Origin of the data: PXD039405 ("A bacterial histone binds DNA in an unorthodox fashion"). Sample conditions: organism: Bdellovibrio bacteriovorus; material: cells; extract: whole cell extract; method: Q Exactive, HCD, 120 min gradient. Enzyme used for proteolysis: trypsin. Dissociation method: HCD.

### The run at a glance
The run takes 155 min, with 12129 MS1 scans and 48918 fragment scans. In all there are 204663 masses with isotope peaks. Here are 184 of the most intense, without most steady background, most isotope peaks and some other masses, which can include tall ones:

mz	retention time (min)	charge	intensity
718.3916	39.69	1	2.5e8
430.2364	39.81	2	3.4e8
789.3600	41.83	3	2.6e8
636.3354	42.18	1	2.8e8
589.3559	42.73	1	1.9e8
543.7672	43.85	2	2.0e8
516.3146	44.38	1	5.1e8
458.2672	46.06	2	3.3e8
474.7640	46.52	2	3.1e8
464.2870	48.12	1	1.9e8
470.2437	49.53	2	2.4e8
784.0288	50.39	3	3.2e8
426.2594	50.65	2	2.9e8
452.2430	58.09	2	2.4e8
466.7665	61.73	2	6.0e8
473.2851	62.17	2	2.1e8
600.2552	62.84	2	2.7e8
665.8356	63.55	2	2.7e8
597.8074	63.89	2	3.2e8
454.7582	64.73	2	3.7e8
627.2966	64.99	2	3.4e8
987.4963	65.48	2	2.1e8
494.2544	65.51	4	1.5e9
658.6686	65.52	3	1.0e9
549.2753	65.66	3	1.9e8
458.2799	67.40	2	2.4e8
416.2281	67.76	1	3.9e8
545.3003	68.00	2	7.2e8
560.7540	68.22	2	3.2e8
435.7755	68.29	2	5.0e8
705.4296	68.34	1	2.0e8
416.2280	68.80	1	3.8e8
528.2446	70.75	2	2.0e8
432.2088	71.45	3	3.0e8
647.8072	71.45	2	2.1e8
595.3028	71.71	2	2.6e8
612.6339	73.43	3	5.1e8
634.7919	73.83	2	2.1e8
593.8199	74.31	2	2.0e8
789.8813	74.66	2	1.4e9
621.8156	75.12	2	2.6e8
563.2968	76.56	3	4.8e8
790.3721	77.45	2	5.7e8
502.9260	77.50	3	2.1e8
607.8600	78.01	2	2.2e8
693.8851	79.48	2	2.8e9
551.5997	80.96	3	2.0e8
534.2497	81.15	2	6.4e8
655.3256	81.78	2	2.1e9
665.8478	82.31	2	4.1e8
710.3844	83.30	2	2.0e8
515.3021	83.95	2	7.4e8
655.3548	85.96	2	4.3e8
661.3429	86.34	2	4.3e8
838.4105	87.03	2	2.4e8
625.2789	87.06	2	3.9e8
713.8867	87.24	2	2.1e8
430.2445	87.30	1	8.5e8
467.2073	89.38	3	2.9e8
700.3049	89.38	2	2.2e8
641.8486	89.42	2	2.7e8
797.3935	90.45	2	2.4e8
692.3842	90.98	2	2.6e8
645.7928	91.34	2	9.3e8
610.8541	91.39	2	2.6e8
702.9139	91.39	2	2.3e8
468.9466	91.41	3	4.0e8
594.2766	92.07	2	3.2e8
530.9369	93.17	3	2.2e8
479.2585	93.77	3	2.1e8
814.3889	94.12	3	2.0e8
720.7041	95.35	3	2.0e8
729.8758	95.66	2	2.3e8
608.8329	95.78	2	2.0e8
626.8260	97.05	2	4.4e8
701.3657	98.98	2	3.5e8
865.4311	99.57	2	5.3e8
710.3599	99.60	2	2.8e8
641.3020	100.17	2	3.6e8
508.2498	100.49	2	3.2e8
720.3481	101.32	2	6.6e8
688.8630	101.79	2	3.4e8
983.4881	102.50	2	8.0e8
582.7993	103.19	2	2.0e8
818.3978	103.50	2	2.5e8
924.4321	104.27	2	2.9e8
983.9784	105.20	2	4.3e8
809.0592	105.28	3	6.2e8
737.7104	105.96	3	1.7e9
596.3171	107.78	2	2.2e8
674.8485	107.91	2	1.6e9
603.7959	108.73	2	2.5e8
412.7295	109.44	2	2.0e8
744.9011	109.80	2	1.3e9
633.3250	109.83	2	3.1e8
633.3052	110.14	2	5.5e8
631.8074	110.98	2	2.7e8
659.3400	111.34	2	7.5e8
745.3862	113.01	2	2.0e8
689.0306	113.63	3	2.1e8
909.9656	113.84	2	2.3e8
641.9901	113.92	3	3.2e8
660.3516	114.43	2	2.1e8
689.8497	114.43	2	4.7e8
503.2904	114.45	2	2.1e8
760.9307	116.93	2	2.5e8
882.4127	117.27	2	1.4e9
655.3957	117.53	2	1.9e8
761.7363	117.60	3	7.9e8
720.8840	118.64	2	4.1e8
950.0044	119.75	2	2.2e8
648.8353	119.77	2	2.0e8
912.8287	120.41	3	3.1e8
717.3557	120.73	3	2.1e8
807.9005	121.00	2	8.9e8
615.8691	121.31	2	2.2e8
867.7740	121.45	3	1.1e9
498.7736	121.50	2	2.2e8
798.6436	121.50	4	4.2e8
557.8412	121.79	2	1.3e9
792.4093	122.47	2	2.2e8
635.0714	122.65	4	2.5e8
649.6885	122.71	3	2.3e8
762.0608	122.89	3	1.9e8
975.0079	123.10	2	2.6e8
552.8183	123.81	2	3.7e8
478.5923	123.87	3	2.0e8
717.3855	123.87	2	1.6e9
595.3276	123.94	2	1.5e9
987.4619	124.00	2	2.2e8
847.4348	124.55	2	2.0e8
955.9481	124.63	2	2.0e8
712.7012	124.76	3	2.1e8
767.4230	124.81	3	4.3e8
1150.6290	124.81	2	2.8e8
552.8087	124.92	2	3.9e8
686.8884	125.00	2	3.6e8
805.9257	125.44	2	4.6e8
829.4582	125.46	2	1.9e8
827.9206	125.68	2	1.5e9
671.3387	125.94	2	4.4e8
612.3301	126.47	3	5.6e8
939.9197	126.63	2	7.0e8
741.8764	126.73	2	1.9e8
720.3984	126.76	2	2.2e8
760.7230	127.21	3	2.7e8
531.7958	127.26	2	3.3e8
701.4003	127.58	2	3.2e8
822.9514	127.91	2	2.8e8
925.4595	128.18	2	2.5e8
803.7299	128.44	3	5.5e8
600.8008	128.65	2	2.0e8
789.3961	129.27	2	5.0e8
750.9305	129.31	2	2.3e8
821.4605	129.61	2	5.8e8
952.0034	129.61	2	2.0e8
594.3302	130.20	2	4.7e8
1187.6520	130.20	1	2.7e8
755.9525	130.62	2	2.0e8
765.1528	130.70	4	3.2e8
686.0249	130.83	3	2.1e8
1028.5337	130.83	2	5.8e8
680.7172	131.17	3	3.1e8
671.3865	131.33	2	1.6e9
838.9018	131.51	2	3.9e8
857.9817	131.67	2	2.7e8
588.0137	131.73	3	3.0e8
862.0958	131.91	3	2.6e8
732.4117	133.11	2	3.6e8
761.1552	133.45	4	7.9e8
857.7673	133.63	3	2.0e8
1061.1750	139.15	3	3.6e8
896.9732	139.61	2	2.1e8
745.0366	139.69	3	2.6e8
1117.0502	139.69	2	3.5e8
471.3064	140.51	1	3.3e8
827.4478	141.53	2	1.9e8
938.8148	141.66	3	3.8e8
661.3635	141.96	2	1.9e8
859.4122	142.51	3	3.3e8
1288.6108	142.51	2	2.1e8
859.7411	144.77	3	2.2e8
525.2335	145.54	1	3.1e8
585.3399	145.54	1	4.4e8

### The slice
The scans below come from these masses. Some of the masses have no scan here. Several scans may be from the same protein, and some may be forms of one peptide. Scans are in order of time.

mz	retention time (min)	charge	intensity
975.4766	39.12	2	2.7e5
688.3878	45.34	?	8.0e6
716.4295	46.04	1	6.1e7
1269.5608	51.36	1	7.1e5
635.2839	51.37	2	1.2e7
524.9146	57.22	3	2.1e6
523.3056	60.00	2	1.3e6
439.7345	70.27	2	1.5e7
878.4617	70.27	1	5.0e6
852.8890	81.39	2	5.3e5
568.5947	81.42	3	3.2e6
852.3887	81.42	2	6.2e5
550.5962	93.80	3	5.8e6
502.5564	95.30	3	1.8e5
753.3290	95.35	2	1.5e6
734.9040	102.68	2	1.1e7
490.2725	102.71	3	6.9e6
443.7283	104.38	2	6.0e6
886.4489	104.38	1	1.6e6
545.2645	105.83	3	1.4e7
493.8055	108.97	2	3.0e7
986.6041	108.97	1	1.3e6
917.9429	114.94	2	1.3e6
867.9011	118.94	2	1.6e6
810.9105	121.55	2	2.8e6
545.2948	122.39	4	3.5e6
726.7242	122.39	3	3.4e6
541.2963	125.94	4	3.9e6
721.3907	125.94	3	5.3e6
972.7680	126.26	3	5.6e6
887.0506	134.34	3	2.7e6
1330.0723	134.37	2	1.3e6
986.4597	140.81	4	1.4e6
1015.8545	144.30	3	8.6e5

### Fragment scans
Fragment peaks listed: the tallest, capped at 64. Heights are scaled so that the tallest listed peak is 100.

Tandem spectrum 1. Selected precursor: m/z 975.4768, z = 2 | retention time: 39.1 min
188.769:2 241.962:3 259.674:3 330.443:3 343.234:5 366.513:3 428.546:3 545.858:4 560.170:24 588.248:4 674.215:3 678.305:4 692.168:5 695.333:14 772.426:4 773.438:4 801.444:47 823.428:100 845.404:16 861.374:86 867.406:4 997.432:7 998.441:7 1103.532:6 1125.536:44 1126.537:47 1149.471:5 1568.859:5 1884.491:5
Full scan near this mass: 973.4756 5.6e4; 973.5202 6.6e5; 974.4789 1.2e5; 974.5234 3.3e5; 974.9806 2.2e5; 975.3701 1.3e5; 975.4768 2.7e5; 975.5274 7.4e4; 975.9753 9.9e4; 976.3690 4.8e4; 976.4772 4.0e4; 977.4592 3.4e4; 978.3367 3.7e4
Best match: no reliable match

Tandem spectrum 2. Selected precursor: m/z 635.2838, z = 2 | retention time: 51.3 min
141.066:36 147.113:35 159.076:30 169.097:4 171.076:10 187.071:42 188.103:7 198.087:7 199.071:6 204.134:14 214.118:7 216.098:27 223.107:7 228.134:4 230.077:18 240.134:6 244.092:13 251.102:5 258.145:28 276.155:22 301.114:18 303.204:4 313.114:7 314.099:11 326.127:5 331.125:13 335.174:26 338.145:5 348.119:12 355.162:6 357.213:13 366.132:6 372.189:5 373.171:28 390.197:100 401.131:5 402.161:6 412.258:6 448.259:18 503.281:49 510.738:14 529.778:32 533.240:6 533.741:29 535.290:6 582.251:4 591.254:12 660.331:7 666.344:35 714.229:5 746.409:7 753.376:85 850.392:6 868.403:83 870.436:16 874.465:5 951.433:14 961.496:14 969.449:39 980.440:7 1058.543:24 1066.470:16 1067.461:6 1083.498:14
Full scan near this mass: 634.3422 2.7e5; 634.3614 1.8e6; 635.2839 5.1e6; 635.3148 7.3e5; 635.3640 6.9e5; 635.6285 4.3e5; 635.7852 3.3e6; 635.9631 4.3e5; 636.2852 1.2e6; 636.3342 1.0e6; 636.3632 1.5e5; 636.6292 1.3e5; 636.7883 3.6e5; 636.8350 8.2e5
Best match: ADNTDSYINEK
P(correct): 99%
Peak identities: 147.113 -> y1, 159.076 -> a2, 187.071 -> b2, 188.103 -> internal NT-CO, 198.087 -> internal NT-H2O, 216.098 -> internal NT, 223.107 -> internal SY-CO, 228.134 -> internal IN, 230.077 -> internal DN, 244.092 -> internal NE, 251.102 -> internal SY, 258.145 -> y2-H2O, 276.155 -> y2, 301.114 -> b3, 313.114 -> internal DNT-H2O, 331.125 -> internal DNT, 372.189 -> y3-H2O, 373.171 -> y3-NH3, 390.197 -> y3, 402.161 -> b4, 503.281 -> y4, 533.240 -> y9-H2O++, 533.741 -> y9-NH3++, 591.254 -> y10-NH3++, 666.344 -> y5, 753.376 -> y6, 850.392 -> y7-H2O, 868.403 -> y7, 951.433 -> y8-H2O, 969.449 -> y8, 1066.470 -> y9-NH3, 1083.498 -> y9

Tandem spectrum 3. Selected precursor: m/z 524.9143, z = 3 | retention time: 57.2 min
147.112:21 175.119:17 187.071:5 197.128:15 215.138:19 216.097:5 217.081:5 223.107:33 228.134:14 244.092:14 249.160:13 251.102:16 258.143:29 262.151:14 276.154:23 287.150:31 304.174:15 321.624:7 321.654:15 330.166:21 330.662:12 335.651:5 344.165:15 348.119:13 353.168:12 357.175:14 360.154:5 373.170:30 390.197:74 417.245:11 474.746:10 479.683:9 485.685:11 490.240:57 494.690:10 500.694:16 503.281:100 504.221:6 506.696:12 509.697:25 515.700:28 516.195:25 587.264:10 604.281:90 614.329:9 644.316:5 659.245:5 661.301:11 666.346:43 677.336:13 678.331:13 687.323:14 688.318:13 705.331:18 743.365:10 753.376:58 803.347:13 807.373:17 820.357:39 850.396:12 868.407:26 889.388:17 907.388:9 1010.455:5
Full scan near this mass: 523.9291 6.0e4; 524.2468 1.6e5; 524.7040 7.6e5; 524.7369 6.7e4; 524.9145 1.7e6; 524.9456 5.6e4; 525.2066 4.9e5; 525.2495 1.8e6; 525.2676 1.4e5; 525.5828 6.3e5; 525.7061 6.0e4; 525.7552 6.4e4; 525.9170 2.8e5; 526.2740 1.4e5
Against scan 2, the neutral mass is about 303.17 Da heavier. Recurring here: scan 2's y1, y2, y3, y4, y5, y6 and y7. Moved by the same mass: that scan's b2 to 490.240 (b4 here), b3 to 604.281 (b5 here), b4 to 705.331 (b6 here).
Best match: FRADNTDSYINEK
P(correct): 99%
Peak identities: 147.112 -> y1, 187.071 -> internal AD, 216.097 -> internal NT, 217.081 -> internal TD, 223.107 -> internal SY-CO, 228.134 -> internal IN, 244.092 -> internal NE, 251.102 -> internal SY, 258.143 -> y2-H2O, 276.154 -> y2, 287.150 -> b2-NH3, 304.174 -> b2, 344.165 -> b6-H2O++, 353.168 -> b6++, 357.175 -> internal INE, 373.170 -> y3-NH3, 390.197 -> y3, 490.240 -> b4, 503.281 -> y4, 604.281 -> b5, 666.346 -> y5, 677.336 -> a6, 687.323 -> b6-H2O, 705.331 -> b6, 753.376 -> y6, 820.357 -> b7, 850.396 -> y7-H2O, 868.407 -> y7, 889.388 -> b8-H2O, 907.388 -> b8

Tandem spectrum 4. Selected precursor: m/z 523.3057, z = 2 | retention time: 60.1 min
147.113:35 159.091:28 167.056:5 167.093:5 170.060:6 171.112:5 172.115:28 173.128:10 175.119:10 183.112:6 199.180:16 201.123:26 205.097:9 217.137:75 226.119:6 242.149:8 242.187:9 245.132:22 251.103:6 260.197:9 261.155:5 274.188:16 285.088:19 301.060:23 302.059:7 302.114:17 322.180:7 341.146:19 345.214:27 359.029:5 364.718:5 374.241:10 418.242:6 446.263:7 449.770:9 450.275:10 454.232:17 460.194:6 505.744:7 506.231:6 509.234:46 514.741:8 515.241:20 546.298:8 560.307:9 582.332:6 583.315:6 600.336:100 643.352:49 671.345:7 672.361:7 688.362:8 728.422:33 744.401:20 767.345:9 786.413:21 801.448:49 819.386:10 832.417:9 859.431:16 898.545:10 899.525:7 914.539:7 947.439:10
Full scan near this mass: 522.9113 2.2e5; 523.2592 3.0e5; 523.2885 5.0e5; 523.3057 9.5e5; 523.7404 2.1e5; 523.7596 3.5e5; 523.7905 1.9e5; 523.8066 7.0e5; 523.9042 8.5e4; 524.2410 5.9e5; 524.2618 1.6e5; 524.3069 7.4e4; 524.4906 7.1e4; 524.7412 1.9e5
Best match: FGIKPENLK
P(correct): 99%
Peak identities: 147.113 -> y1, 205.097 -> b2, 242.187 -> y2-H2O, 260.197 -> y2, 341.146 -> internal PEN, 364.718 -> y6++, 374.241 -> y3, 449.770 -> y8++, 454.232 -> internal PENL, 583.315 -> y5-NH3, 600.336 -> y5, 728.422 -> y6, 786.413 -> b7, 898.545 -> y8

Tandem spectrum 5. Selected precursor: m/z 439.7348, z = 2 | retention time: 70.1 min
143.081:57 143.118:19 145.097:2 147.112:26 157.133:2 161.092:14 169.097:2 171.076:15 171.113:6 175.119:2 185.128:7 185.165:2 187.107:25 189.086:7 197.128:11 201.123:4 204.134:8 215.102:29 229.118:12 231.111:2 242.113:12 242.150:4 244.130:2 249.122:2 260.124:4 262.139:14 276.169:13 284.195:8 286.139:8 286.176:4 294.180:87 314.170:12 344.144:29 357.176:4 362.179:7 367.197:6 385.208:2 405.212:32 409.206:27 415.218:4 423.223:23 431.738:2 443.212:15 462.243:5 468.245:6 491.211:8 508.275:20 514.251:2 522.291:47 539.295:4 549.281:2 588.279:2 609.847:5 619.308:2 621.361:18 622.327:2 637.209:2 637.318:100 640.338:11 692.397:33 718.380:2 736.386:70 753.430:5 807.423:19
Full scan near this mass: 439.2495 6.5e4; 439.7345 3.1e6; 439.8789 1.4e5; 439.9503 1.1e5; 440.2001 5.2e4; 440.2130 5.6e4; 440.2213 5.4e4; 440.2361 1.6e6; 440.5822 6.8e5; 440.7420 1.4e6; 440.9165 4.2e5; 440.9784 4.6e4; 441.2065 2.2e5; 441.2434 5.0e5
Best match: AAVDVEFK
P(correct): 99%
Peak identities: 143.081 -> b2, 143.118 -> internal AV-CO, 147.112 -> y1, 171.113 -> internal AV, 187.107 -> internal VD-CO, 201.123 -> internal VE-CO, 215.102 -> internal VD, 229.118 -> internal VE, 242.150 -> b3, 276.169 -> y2-H2O, 286.139 -> internal AVD, 294.180 -> y2, 314.170 -> internal VDV, 344.144 -> internal DVE, 357.176 -> b4, 385.208 -> internal AVDV, 405.212 -> y3-H2O, 423.223 -> y3, 443.212 -> internal VDVE, 491.211 -> internal DVEF, 522.291 -> y4, 619.308 -> y5-H2O, 637.318 -> y5, 718.380 -> y6-H2O, 736.386 -> y6, 807.423 -> y7

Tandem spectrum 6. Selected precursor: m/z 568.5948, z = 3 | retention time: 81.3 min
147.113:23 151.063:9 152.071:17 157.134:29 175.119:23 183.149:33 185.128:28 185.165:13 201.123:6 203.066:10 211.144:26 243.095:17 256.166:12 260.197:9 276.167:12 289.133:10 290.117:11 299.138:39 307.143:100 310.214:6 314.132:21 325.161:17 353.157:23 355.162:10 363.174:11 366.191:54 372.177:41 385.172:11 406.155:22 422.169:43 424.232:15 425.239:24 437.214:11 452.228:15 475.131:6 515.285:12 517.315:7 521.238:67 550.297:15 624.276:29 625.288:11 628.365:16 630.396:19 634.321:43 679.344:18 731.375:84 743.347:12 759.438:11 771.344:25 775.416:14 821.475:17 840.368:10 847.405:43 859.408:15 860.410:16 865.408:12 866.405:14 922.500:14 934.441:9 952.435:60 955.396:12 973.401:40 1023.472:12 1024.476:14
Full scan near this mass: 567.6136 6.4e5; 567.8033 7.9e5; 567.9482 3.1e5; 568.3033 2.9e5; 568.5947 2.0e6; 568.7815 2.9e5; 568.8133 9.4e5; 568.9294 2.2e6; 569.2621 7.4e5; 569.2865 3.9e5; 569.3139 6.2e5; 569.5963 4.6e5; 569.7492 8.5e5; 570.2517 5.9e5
Best match: ASGHVDGFSDPLVDC(+57.02)K
P(correct): 99%
Peak identities: 147.113 -> y1, 183.149 -> internal PL-CO, 203.066 -> internal SD, 211.144 -> internal PL, 289.133 -> y2-H2O, 290.117 -> y2-NH3, 307.143 -> y2, 310.214 -> internal PLV, 325.161 -> a4, 353.157 -> b4, 366.191 -> y6++, 422.169 -> y3, 424.232 -> a5, 425.239 -> internal DPLV, 452.228 -> b5, 521.238 -> y4, 624.276 -> b7, 634.321 -> y5, 731.375 -> y6, 743.347 -> a8, 771.344 -> b8, 840.368 -> b9-H2O, 955.396 -> b10-H2O, 973.401 -> b10
Looks chimeric with: LASGEEIFDR [z=2] - 175.119 -> y1, 185.128 -> b2, 437.214 -> y3, 550.297 -> y4, 679.344 -> y5, 865.408 -> y7, 952.435 -> y8, 1023.472 -> y9

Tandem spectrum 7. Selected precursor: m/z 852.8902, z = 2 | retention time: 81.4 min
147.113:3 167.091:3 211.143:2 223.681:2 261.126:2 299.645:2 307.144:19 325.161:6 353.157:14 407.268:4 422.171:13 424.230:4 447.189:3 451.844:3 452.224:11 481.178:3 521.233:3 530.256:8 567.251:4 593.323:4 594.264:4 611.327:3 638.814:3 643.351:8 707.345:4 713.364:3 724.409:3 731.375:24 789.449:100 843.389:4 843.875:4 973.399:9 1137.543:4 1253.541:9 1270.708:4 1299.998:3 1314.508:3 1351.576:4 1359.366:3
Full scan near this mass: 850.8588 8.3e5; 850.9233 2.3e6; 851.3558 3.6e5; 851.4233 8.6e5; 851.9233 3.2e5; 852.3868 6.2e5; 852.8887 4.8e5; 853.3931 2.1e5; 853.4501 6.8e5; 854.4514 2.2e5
Best match: ASGHVDGFSDPLVDC(+57.02)K at M+1
P(correct): 99%
Peak identities: 147.113 -> y1, 307.144 -> y2, 325.161 -> a4, 353.157 -> b4, 422.171 -> y3, 424.230 -> a5, 447.189 -> internal FSDP, 452.224 -> b5, 521.233 -> y4, 567.251 -> b6, 713.364 -> y6-H2O, 731.375 -> y6, 843.389 -> precursor-H2O++, 843.875 -> precursor-NH3++, 973.399 -> b10

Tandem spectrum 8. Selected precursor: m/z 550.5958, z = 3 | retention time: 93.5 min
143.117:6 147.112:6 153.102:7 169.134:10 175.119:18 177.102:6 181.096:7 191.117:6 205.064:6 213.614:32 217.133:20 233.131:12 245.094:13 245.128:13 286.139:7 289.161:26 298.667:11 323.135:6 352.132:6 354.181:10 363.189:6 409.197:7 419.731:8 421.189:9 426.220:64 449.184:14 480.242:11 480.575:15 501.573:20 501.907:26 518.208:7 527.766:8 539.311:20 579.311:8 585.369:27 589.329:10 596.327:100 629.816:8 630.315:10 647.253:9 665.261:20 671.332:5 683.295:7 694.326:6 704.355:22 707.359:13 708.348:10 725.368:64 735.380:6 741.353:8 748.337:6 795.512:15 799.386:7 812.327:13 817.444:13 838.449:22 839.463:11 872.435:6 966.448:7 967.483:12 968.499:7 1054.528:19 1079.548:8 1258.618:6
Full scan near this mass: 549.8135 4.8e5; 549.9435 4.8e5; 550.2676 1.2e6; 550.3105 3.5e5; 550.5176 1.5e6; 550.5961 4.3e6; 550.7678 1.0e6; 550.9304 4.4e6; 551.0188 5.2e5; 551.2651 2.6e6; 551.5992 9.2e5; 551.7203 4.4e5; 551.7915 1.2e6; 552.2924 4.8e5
Best match: FPM(+15.99)GFSELEGIHNR
P(correct): 98%
Peak identities: 175.119 -> y1, 205.064 -> internal M(+15.99)G, 213.614 -> y3++, 217.133 -> a2, 245.094 -> internal PM(+15.99), 245.128 -> b2, 289.161 -> y2, 298.667 -> y5++, 352.132 -> internal M(+15.99)GF, 354.181 -> y6-H2O++, 363.189 -> y6++, 409.197 -> y3-NH3, 419.731 -> y7++, 421.189 -> a4, 426.220 -> y3, 449.184 -> b4, 501.573 -> y13+++, 501.907 -> y13+++ isotope, 527.766 -> y9++, 539.311 -> y4, 596.327 -> y5, 629.816 -> y11++, 630.315 -> y11++ isotope, 665.261 -> internal PM(+15.99)GFSE, 694.326 -> y12-H2O++, 707.359 -> y6-H2O, 708.348 -> y6-NH3, 725.368 -> y6, 812.327 -> b7, 838.449 -> y7, 967.483 -> y8, 1054.528 -> y9, 1258.618 -> y11

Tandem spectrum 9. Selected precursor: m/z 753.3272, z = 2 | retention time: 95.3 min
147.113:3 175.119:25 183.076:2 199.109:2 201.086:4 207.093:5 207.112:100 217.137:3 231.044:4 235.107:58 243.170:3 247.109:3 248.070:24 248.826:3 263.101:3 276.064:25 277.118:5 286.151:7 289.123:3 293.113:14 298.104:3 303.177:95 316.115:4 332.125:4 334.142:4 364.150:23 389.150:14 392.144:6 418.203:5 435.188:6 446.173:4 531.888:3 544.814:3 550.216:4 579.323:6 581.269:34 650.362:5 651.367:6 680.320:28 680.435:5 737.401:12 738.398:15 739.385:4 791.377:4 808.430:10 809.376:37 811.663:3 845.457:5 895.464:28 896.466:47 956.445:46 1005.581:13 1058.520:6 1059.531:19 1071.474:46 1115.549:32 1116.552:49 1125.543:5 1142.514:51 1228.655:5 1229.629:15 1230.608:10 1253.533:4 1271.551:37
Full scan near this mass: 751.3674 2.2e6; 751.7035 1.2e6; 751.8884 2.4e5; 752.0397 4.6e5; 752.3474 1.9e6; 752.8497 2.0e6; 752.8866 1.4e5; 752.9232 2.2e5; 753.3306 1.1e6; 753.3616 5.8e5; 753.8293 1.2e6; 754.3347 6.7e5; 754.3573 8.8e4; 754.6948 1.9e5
Best match: AYEADFEVYDQR
P(correct): 90%
Peak identities: 175.119 -> y1, 183.076 -> internal EA-H2O, 201.086 -> internal EA, 207.112 -> a2, 235.107 -> b2, 263.101 -> internal DF, 277.118 -> internal FE, 286.151 -> y2-NH3, 293.113 -> internal YE, 298.104 -> internal EAD-H2O, 303.177 -> y2, 316.115 -> internal EAD, 334.142 -> internal ADF, 364.150 -> b3, 392.144 -> internal DFE, 418.203 -> y3, 435.188 -> b4, 550.216 -> b5, 581.269 -> y4, 809.376 -> y6, 956.445 -> y7, 1071.474 -> y8, 1142.514 -> y9, 1253.533 -> y10-H2O, 1271.551 -> y10

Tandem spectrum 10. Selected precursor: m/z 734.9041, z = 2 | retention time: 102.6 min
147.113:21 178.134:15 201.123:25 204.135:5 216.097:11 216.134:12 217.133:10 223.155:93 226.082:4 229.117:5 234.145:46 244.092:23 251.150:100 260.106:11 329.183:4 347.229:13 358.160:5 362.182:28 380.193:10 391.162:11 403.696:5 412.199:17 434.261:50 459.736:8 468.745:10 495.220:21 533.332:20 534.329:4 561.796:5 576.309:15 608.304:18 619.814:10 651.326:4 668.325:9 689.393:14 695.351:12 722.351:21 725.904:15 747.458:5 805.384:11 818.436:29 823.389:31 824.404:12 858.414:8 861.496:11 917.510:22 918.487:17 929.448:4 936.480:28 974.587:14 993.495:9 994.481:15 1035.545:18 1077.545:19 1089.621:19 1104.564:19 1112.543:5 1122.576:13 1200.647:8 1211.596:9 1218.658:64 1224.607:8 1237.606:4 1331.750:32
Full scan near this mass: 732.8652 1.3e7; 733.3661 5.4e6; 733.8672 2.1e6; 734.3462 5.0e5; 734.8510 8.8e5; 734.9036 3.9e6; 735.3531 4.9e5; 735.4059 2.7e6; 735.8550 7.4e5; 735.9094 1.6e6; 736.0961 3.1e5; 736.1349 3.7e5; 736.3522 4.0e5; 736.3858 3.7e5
Best match: HLEDLNTLVSLSK
P(correct): 99%
Peak identities: 147.113 -> y1, 201.123 -> internal SL, 216.097 -> internal NT, 216.134 -> y2-H2O, 223.155 -> a2, 229.117 -> internal DL, 234.145 -> y2, 251.150 -> b2, 329.183 -> internal LNT, 347.229 -> y3, 358.160 -> internal LED, 362.182 -> b3-H2O, 380.193 -> b3, 412.199 -> b7++, 434.261 -> y4, 459.736 -> b8-H2O++, 468.745 -> b8++, 495.220 -> b4, 533.332 -> y5, 561.796 -> b10++, 608.304 -> b5, 722.351 -> b6, 725.904 -> precursor-H2O++, 747.458 -> y7, 805.384 -> b7-H2O, 823.389 -> b7, 861.496 -> y8, 936.480 -> b8, 974.587 -> y9, 1035.545 -> b9, 1089.621 -> y10, 1104.564 -> b10-H2O, 1122.576 -> b10, 1200.647 -> y11-H2O, 1218.658 -> y11, 1331.750 -> y12

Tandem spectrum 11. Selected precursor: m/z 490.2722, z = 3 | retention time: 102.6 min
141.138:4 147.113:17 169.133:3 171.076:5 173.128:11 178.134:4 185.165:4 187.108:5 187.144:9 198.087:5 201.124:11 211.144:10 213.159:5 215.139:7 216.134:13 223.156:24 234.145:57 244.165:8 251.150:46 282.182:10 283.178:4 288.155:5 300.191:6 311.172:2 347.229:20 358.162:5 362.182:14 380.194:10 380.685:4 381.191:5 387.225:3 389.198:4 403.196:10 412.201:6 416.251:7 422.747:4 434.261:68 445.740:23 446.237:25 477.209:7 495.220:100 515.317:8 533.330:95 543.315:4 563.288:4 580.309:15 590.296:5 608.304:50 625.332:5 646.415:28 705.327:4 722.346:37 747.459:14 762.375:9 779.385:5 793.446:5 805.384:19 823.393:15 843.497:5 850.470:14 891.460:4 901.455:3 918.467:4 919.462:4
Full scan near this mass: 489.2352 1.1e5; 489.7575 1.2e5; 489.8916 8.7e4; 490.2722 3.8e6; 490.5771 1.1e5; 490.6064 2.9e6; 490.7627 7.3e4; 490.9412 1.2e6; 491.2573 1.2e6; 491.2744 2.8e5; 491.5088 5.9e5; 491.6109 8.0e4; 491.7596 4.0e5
The same neutral mass as scan 10, at another charge and at about the same time. Shared peaks include scan 10's b7, b7++, y1, y2, y3, y4, y5 and y7.
Best match: HLEDLNTLVSLSK
P(correct): 99%
Peak identities: 147.113 -> y1, 173.128 -> internal SL-CO, 185.165 -> internal LV-CO, 187.108 -> internal VS, 187.144 -> internal TL-CO, 201.124 -> internal SL, 213.159 -> internal LV, 215.139 -> internal TL, 216.134 -> y2-H2O, 223.156 -> a2, 234.145 -> y2, 251.150 -> b2, 282.182 -> internal LVS-H2O, 288.155 -> internal SLS, 300.191 -> internal LVS, 347.229 -> y3, 358.162 -> internal LED, 362.182 -> b3-H2O, 380.194 -> b3, 387.225 -> internal VSLS, 403.196 -> b7-H2O++, 412.201 -> b7++, 416.251 -> y4-H2O, 434.261 -> y4, 477.209 -> b4-H2O, 495.220 -> b4, 515.317 -> y5-H2O, 533.330 -> y5, 580.309 -> a5, 590.296 -> b5-H2O, 608.304 -> b5, 646.415 -> y6, 705.327 -> b6-NH3, 722.346 -> b6, 747.459 -> y7, 805.384 -> b7-H2O, 823.393 -> b7, 843.497 -> y8-H2O, 918.467 -> b8-H2O

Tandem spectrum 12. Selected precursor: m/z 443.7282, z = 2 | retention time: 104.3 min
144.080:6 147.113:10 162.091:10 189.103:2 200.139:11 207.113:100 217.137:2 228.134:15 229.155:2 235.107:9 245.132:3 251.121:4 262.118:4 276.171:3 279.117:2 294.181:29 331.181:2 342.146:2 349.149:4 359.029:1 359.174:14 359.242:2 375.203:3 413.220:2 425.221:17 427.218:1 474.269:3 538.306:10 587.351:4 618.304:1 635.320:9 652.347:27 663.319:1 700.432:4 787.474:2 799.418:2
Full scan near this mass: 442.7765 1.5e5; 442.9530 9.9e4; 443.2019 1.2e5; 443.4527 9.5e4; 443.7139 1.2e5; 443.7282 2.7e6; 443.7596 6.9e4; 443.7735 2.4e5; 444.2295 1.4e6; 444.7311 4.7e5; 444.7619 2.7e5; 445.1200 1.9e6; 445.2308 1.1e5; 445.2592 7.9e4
Best match: SFNLMFK
P(correct): 99%
Peak identities: 147.113 -> y1, 200.139 -> internal NL-CO, 207.113 -> a2, 217.137 -> internal LM-CO, 228.134 -> internal NL, 235.107 -> b2, 245.132 -> internal LM, 251.121 -> internal MF-CO, 262.118 -> internal FN, 276.171 -> y2-H2O, 279.117 -> internal MF, 294.181 -> y2, 349.149 -> b3, 359.174 -> internal NLM, 375.203 -> internal FNL, 425.221 -> y3, 538.306 -> y4, 635.320 -> y5-NH3, 652.347 -> y5, 799.418 -> y6

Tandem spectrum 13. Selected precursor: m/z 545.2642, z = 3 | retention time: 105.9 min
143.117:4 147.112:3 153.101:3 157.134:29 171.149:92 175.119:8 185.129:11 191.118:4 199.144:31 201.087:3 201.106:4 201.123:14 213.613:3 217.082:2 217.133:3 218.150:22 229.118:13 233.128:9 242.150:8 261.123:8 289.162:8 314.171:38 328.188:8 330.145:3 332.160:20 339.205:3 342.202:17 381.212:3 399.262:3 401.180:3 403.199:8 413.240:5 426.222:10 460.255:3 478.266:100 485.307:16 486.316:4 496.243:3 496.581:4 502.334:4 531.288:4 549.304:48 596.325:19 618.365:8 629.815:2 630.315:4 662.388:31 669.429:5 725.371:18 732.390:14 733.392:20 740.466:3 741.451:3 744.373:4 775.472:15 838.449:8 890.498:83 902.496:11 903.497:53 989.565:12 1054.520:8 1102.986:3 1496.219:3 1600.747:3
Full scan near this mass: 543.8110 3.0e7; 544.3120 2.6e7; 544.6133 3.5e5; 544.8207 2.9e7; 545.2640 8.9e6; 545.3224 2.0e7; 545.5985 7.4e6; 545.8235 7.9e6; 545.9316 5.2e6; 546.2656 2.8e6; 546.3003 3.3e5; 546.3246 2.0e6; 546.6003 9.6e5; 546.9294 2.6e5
Relative to scan 8, this peptide measures about 15.99 Da lighter. Recurring here: that scan's y2, y3, y3++, y5, y6, y7, y9 and y11++. Moved by the same mass, divided by the ion's charge: scan 8's y13+++ to 496.243.
Best match: FPMGFSELEGIHNR
P(correct): 90%
Peak identities: 175.119 -> y1, 213.613 -> y3++, 217.133 -> a2, 289.162 -> y2, 426.222 -> y3, 496.243 -> y13+++, 496.581 -> y13+++ isotope, 596.325 -> y5, 629.815 -> y11++, 725.371 -> y6, 838.449 -> y7, 1054.520 -> y9

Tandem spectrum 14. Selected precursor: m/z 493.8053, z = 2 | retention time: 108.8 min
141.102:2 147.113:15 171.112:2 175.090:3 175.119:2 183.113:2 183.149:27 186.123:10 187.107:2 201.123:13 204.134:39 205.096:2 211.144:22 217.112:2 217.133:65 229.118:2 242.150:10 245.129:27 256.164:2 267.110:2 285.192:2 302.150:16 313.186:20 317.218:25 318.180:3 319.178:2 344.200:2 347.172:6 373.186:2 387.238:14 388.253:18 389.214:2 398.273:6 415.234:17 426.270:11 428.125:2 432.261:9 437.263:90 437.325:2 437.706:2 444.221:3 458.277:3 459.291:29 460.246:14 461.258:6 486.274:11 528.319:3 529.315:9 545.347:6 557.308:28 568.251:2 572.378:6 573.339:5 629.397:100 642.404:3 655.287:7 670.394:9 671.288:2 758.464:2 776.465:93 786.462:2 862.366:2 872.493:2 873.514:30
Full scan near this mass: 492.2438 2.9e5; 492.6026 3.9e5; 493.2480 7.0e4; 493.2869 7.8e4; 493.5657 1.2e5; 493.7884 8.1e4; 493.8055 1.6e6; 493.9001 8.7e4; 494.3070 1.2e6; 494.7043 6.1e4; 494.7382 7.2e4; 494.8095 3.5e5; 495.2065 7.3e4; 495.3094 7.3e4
Best match: IPFGIAAIGK
P(correct): 99%
Peak identities: 147.113 -> y1, 171.112 -> internal GI, 183.149 -> a2, 186.123 -> y2-H2O, 187.107 -> y2-NH3, 204.134 -> y2, 205.096 -> internal FG, 211.144 -> b2, 217.133 -> internal PF-CO, 242.150 -> internal GIA, 245.129 -> internal PF, 256.164 -> internal IAA, 302.150 -> internal PFG, 313.186 -> internal GIAA, 317.218 -> y3, 318.180 -> internal FGI, 387.238 -> a4, 388.253 -> y4, 415.234 -> b4, 437.263 -> y9++, 459.291 -> y5, 486.274 -> internal PFGIA, 528.319 -> b5, 557.308 -> internal PFGIAA, 572.378 -> y6, 629.397 -> y7, 670.394 -> b7, 776.465 -> y8, 873.514 -> y9

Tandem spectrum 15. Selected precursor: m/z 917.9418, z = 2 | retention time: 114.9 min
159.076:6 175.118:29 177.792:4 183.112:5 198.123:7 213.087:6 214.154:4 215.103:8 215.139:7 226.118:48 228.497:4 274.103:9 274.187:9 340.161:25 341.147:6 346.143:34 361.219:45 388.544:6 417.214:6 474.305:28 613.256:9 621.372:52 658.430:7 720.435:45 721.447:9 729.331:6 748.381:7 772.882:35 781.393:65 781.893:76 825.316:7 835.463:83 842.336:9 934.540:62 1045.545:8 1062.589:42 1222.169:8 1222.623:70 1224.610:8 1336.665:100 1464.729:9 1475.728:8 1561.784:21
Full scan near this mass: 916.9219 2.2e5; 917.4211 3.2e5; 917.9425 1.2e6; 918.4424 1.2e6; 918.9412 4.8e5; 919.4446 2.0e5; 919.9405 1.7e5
Best match: SADPQNC(+57.02)QVDVFLSVR
P(correct): 99%
Peak identities: 159.076 -> b2, 175.118 -> y1, 198.123 -> internal PQ-CO, 213.087 -> internal DP, 215.103 -> internal VD, 226.118 -> internal PQ, 274.103 -> b3, 274.187 -> y2, 340.161 -> internal PQN, 341.147 -> internal DPQ, 361.219 -> y3, 474.305 -> y4, 613.256 -> b6, 621.372 -> y5, 720.435 -> y6, 772.882 -> y13-NH3++, 781.393 -> y13++, 781.893 -> y13++ isotope, 835.463 -> y7, 934.540 -> y8, 1062.589 -> y9, 1222.623 -> y10, 1336.665 -> y11, 1464.729 -> y12, 1561.784 -> y13

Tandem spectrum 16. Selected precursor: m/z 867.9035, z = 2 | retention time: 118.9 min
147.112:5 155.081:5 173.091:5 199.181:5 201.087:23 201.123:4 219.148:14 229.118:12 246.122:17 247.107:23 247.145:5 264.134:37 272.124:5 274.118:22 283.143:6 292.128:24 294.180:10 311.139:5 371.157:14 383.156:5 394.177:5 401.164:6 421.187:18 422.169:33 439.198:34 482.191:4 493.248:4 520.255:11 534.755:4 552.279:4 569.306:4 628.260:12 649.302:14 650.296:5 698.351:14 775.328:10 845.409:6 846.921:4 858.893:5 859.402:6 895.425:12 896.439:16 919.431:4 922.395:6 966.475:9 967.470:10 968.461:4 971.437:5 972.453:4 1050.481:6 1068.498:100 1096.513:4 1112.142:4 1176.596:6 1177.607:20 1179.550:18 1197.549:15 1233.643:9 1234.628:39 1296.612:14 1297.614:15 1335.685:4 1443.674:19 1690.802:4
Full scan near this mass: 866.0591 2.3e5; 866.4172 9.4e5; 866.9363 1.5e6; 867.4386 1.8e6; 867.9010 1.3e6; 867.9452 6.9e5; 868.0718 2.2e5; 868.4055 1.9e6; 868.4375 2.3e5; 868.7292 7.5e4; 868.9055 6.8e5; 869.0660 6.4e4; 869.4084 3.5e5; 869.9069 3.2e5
Best match: QYFVEPGTDEQFFK
P(correct): 99%
Peak identities: 147.112 -> y1, 155.081 -> internal PG, 201.123 -> internal VE-CO, 219.148 -> internal FV-CO, 229.118 -> internal VE, 247.145 -> internal FV, 264.134 -> a2, 274.118 -> b2-H2O, 283.143 -> internal YF-CO, 292.128 -> b2, 294.180 -> y2, 311.139 -> internal YF, 371.157 -> internal PGTD, 421.187 -> b3-H2O, 422.169 -> b3-NH3, 439.198 -> b3, 520.255 -> b4-H2O, 534.755 -> y9++, 552.279 -> y4-NH3, 569.306 -> y4, 628.260 -> internal PGTDEQ, 649.302 -> b5-H2O, 698.351 -> y5, 858.893 -> precursor-H2O++, 859.402 -> precursor-NH3++, 971.437 -> y8, 1050.481 -> y9-H2O, 1068.498 -> y9, 1179.550 -> y10-H2O, 1197.549 -> y10, 1296.612 -> y11, 1297.614 -> y11 isotope, 1443.674 -> y12

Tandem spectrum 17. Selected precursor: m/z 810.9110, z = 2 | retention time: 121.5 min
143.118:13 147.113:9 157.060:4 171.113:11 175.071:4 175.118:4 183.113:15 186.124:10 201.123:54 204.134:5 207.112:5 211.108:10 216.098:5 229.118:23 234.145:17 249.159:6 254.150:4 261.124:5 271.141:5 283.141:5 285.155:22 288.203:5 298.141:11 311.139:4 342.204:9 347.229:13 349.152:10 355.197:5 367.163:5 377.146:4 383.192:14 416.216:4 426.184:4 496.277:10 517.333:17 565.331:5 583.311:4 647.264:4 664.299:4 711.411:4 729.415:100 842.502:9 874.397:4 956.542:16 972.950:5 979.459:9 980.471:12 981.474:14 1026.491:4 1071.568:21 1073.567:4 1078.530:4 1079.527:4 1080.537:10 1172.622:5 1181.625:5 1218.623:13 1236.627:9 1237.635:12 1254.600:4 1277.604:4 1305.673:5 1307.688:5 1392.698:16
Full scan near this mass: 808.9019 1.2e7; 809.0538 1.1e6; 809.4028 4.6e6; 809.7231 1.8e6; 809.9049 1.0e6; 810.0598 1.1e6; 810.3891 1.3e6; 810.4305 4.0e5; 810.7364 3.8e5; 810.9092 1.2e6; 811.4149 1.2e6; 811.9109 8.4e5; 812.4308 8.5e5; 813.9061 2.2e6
Best match: EVSSFDNLPDGLISK
P(correct): 99%
Peak identities: 143.118 -> internal GL-CO, 147.113 -> y1, 157.060 -> internal SS-H2O, 171.113 -> internal GL, 175.071 -> internal SS, 201.123 -> a2, 211.108 -> b2-H2O, 229.118 -> b2, 234.145 -> y2, 298.141 -> b3-H2O, 347.229 -> y3, 377.146 -> internal FDN, 383.192 -> internal LPDG, 496.277 -> internal PDGLI, 517.333 -> y5, 583.311 -> internal PDGLIS, 647.264 -> b6-H2O, 711.411 -> y7-H2O, 729.415 -> y7, 842.502 -> y8, 874.397 -> b8-H2O, 956.542 -> y9, 1071.568 -> y10, 1305.673 -> y12, 1392.698 -> y13

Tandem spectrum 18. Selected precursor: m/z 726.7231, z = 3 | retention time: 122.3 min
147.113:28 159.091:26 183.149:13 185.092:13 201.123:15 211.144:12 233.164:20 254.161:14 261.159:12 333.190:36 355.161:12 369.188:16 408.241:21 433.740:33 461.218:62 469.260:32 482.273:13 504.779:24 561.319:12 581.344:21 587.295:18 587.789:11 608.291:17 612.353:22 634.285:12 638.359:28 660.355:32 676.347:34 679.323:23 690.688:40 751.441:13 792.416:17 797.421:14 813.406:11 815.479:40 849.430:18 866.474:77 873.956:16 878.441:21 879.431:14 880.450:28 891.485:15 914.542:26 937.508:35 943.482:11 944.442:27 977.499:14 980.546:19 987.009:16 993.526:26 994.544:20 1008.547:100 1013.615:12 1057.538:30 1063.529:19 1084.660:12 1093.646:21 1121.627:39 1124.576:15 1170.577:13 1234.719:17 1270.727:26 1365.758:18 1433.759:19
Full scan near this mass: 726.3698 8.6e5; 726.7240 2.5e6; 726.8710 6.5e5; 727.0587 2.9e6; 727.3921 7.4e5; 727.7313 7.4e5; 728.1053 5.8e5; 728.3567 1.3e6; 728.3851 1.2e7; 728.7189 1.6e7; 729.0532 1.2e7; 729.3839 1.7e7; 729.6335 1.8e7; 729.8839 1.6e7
Best match: RPDIVGLDAAILMHPM(+15.99)VWK
P(correct): 95%
Peak identities: 147.113 -> y1, 159.091 -> imm(W), 254.161 -> b2, 333.190 -> y2, 369.188 -> b3, 433.740 -> b8++, 469.260 -> b9++, 482.273 -> b4, 504.779 -> b10++, 561.319 -> b11++, 581.344 -> b5, 612.353 -> y5-CH4SO, 638.359 -> b6, 676.347 -> y5, 751.441 -> b7, 813.406 -> y6, 866.474 -> b8, 873.956 -> b16++, 880.450 -> y7-CH4SO, 937.508 -> b9, 944.442 -> y7, 980.546 -> a10, 1008.547 -> b10, 1057.538 -> y8, 1121.627 -> b11, 1234.719 -> b12, 1365.758 -> b13

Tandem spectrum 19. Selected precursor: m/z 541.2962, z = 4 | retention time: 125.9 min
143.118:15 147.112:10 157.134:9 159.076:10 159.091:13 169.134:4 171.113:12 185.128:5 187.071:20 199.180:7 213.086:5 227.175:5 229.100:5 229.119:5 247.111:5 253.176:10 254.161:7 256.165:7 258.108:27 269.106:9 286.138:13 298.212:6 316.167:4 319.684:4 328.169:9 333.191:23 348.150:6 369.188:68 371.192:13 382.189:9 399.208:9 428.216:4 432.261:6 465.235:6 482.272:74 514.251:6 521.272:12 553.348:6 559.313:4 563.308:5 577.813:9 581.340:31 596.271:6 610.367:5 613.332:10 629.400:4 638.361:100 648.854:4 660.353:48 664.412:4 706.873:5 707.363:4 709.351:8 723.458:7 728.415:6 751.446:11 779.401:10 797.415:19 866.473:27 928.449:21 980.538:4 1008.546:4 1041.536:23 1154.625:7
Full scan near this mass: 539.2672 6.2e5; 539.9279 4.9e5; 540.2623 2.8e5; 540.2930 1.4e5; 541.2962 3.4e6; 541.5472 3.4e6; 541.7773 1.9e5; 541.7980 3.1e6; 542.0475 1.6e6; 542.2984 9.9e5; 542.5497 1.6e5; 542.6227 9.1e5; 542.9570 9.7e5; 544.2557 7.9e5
Relative to scan 18, the neutral mass is about 15.99 Da lighter. Recurring here: that scan's b4, b5, b6, b7, b8, b10, y1 and y2. Moved by the same mass: scan 18's y5 to 660.353, y6 to 797.415, y7 to 928.449, y8 to 1041.536.
Best match: RPDIVGLDAAILMHPMVWK
P(correct): 99%
Peak identities: 143.118 -> internal GL-CO, 147.112 -> y1, 157.134 -> internal AI-CO, 159.076 -> internal DA-CO, 159.091 -> imm(W), 171.113 -> internal GL, 185.128 -> internal AI, 187.071 -> internal DA, 199.180 -> internal IL-CO, 213.086 -> internal PD, 227.175 -> internal IL, 229.100 -> internal PM, 229.119 -> internal DI, 254.161 -> b2, 256.165 -> internal AAI, 258.108 -> internal DAA, 269.106 -> internal MH, 286.138 -> internal GLD, 298.212 -> internal AIL, 316.167 -> y2-NH3, 319.684 -> b6++, 328.169 -> internal PMV, 333.191 -> y2, 369.188 -> b3, 371.192 -> internal LDAA, 382.189 -> internal LMH, 399.208 -> y6++, 432.261 -> y3, 482.272 -> b4, 514.251 -> internal PMVW, 521.272 -> y8++, 553.348 -> a5, 577.813 -> y9++, 581.340 -> b5, 610.367 -> a6, 613.332 -> y10++, 638.361 -> b6, 648.854 -> y11++, 660.353 -> y5, 751.446 -> b7, 797.415 -> y6, 866.473 -> b8, 928.449 -> y7, 1008.546 -> b10, 1041.536 -> y8, 1154.625 -> y9

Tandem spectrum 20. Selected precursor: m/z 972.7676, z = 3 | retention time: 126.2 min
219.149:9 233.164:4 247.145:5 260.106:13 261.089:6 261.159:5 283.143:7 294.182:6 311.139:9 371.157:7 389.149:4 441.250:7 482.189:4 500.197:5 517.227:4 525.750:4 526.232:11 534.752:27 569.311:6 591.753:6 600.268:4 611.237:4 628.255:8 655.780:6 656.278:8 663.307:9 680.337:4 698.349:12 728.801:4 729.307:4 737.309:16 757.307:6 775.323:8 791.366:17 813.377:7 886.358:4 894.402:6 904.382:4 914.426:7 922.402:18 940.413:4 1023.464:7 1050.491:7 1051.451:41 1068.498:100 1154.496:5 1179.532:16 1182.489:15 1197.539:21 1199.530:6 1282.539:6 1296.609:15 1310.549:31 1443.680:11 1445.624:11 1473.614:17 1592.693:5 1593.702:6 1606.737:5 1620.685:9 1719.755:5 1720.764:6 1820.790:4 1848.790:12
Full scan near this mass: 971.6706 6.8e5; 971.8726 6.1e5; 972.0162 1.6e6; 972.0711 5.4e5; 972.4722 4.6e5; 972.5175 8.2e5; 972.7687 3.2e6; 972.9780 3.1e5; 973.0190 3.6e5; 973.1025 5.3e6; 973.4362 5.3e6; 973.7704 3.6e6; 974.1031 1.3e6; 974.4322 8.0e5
Relative to scan 16, this peptide measures about 1181.49 Da heavier. Shared peaks include scan 16's y2, y4, y5, y9, y9++, y10, y11 and y12. Moved by the same mass: scan 16's b2 to 1473.614 (b11 here), b3 to 1620.685 (b12 here).
Best match: TREFEQMEMQYFVEPGTDEQFFK
P(correct): 99%
Peak identities: 219.149 -> internal FV-CO, 247.145 -> internal FV, 260.106 -> internal QM, 261.089 -> internal ME, 283.143 -> internal YF-CO, 294.182 -> y2, 311.139 -> internal YF, 371.157 -> internal PGTD, 389.149 -> internal EQM, 441.250 -> y3, 500.197 -> internal PGTDE, 517.227 -> b8-H2O++, 525.750 -> y9-H2O++, 526.232 -> b8++, 534.752 -> y9++, 569.311 -> y4, 591.753 -> b9++, 628.255 -> internal PGTDEQ, 655.780 -> b10++, 656.278 -> b10++ isotope, 663.307 -> b5, 680.337 -> y5-H2O, 698.349 -> y5, 728.801 -> b11-NH3++, 729.307 -> b11-NH3++ isotope, 737.309 -> b11++, 791.366 -> b6, 813.377 -> y6, 914.426 -> y7, 922.402 -> b7, 1050.491 -> y9-H2O, 1051.451 -> b8, 1068.498 -> y9, 1154.496 -> a9, 1179.532 -> y10-H2O, 1182.489 -> b9, 1197.539 -> y10, 1296.609 -> y11, 1310.549 -> b10, 1443.680 -> y12, 1445.624 -> a11, 1473.614 -> b11, 1592.693 -> a12, 1593.702 -> a12 isotope, 1606.737 -> y13, 1620.685 -> b12, 1719.755 -> b13, 1720.764 -> b13 isotope, 1820.790 -> a14, 1848.790 -> b14

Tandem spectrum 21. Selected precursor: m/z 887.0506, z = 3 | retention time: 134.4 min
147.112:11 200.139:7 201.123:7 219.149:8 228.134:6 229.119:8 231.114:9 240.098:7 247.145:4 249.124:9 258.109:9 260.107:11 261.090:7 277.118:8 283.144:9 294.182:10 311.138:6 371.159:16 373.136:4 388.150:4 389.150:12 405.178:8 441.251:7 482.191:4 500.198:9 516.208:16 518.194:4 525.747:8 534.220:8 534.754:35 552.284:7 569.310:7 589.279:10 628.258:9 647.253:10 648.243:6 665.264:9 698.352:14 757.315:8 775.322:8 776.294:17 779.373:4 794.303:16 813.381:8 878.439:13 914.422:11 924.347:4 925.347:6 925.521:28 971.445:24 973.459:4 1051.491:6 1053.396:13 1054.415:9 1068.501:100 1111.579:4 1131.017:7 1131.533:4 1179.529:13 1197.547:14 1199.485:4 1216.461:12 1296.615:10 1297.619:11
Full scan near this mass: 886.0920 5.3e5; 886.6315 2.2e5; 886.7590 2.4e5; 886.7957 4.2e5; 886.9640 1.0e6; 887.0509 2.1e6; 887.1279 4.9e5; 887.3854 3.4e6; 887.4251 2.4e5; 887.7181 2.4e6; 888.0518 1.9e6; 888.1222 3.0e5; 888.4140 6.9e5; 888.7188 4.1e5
Compared with scan 20, the neutral mass is about 257.15 Da lighter. Recurring here: scan 20's y4, y5, y6, y7, y9, y9++, y10 and y11. Shifted by that mass: that scan's b6 to 534.220 (b4 here), b7 to 665.264 (b5 here), b8 to 794.303 (b6 here), b9 to 925.347 (b7 here), b10 to 1053.396 (b8 here).
Best match: EFEQMEMQYFVEPGTDEQFFK
P(correct): 99%
Peak identities: 147.112 -> y1, 201.123 -> internal VE-CO, 219.149 -> internal FV-CO, 229.119 -> internal VE, 240.098 -> internal EQ-H2O, 247.145 -> internal FV, 249.124 -> a2, 258.109 -> internal EQ, 260.107 -> internal QM, 261.090 -> internal ME, 277.118 -> b2, 283.144 -> internal YF-CO, 294.182 -> y2, 311.138 -> internal YF, 371.159 -> internal PGTD, 373.136 -> internal DEQ, 388.150 -> b3-H2O, 389.150 -> internal EQM, 405.178 -> internal FEQ, 441.251 -> y3, 500.198 -> internal PGTDE, 516.208 -> b4-H2O, 518.194 -> internal EQME, 525.747 -> y9-H2O++, 534.220 -> b4, 534.754 -> y9++, 552.284 -> y4-NH3, 569.310 -> y4, 628.258 -> internal PGTDEQ, 647.253 -> b5-H2O, 648.243 -> b5-NH3, 665.264 -> b5, 698.352 -> y5, 776.294 -> b6-H2O, 794.303 -> b6, 813.381 -> y6, 914.422 -> y7, 925.347 -> b7, 971.445 -> y8, 1051.491 -> y9-NH3, 1053.396 -> b8, 1068.501 -> y9, 1179.529 -> y10-H2O, 1197.547 -> y10, 1216.461 -> b9, 1296.615 -> y11, 1297.619 -> y11 isotope

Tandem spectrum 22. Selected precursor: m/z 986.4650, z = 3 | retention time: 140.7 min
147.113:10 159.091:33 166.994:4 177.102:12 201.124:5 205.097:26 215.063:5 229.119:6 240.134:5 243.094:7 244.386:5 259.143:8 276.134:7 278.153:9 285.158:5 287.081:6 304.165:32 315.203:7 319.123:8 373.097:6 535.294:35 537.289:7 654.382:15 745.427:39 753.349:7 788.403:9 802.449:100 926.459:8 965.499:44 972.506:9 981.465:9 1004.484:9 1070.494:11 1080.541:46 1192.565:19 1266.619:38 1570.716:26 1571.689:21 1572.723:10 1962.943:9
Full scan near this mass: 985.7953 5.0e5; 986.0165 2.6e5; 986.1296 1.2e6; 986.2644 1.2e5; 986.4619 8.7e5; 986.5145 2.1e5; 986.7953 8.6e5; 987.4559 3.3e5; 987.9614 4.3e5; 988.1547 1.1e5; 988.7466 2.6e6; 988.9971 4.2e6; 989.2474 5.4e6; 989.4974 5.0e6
Best match: GFVFQSSEIYGGLGSC(+57.02)WDYGPLGSLMK at M+2
P(correct): 90%
Peak identities: 147.113 -> y1, 159.091 -> imm(W), 177.102 -> a2, 201.124 -> internal SL, 205.097 -> b2, 259.143 -> y5-H2O++, 276.134 -> internal FQ, 278.153 -> y2, 304.165 -> b3, 535.294 -> y5, 745.427 -> y7, 753.349 -> b7, 802.449 -> y8, 1080.541 -> y10, 1266.619 -> y11

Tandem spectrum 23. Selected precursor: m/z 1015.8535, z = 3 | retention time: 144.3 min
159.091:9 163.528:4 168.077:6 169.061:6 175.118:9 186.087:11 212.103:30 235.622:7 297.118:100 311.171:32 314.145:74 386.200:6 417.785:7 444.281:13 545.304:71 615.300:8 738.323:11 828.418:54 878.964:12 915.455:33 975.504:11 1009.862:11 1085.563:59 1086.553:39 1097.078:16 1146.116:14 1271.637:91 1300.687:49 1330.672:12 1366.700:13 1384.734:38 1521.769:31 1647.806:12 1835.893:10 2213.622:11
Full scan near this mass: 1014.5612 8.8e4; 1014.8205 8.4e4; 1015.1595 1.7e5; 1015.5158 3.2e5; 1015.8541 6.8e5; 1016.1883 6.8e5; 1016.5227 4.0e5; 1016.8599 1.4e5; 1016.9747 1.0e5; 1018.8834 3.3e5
Best match: QGQMPNVVIELWQHIWGLSPADLGAER at M+1
P(correct): 90%
Peak identities: 159.091 -> imm(W), 168.077 -> b2-H2O, 169.061 -> b2-NH3, 175.118 -> y1, 186.087 -> b2, 212.103 -> internal PN, 297.118 -> b3-NH3, 311.171 -> internal PNV, 314.145 -> b3, 545.304 -> y5, 738.323 -> b7-NH3, 828.418 -> y8, 915.455 -> y9, 1085.563 -> y11, 1271.637 -> y12, 1300.687 -> y23++, 1366.700 -> y13-H2O, 1384.734 -> y13, 1521.769 -> y14, 1835.893 -> y16

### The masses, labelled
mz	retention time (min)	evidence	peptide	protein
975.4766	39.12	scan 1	unlabelled	-
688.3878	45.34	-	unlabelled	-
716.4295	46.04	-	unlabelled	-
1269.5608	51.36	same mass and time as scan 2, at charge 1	ADNTDSYINEK	glyQS
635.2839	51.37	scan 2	ADNTDSYINEK	glyQS
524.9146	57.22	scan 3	FRADNTDSYINEK	glyQS
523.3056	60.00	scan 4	FGIKPENLK	glyQS
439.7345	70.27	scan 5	AAVDVEFK	glyQS
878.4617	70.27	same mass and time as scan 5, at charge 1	AAVDVEFK	glyQS
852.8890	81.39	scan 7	ASGHVDGFSDPLVDC(+57.02)K at M+1	glyQS
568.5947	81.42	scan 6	ASGHVDGFSDPLVDC(+57.02)K	glyQS
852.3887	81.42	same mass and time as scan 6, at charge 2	ASGHVDGFSDPLVDC(+57.02)K	glyQS
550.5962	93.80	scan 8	FPM(+15.99)GFSELEGIHNR	glyQS
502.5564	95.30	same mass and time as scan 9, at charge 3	AYEADFEVYDQR	araC
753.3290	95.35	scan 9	AYEADFEVYDQR	araC
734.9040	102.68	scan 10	HLEDLNTLVSLSK	glyQS
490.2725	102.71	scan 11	HLEDLNTLVSLSK	glyQS
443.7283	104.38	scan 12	SFNLMFK	glyQS
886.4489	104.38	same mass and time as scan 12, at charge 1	SFNLMFK	glyQS
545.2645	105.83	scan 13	FPMGFSELEGIHNR	glyQS
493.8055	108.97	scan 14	IPFGIAAIGK	glyQS
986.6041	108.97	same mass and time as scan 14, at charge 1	IPFGIAAIGK	glyQS
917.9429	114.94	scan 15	SADPQNC(+57.02)QVDVFLSVR	araC
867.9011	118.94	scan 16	QYFVEPGTDEQFFK	glyQS
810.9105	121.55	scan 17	EVSSFDNLPDGLISK	araC
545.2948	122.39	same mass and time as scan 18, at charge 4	RPDIVGLDAAILMHPM(+15.99)VWK	glyQS
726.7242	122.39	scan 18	RPDIVGLDAAILMHPM(+15.99)VWK	glyQS
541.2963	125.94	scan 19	RPDIVGLDAAILMHPMVWK	glyQS
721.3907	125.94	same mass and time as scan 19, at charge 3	RPDIVGLDAAILMHPMVWK	glyQS
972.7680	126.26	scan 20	TREFEQMEMQYFVEPGTDEQFFK	glyQS
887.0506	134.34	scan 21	EFEQMEMQYFVEPGTDEQFFK	glyQS
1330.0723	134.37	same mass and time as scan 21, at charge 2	EFEQMEMQYFVEPGTDEQFFK	glyQS
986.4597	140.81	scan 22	GFVFQSSEIYGGLGSC(+57.02)WDYGPLGSLMK at M+2	glyQS
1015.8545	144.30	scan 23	QGQMPNVVIELWQHIWGLSPADLGAER at M+1	araC

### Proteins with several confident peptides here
- Scans 2, 3, 4, 5, 6, 7, 8, 10, 11, 12, 13, 14, 16, 18, 19, 20, 21 and 22: 14 peptides of Glycine--tRNA ligase (glyQS, Q6MNT9). These scans cover residues 5-17, 20-46, 60-94, 100-112, 127-133, 171-180, 195-217, 230-238 and 251-272 of its 446 residues.
- Scans 9, 15, 17 and 23: 4 peptides of Transcriptional regulator, AraC family (araC, Q6MPN7). These scans cover residues 79-93 and 107-161 of its 161 residues.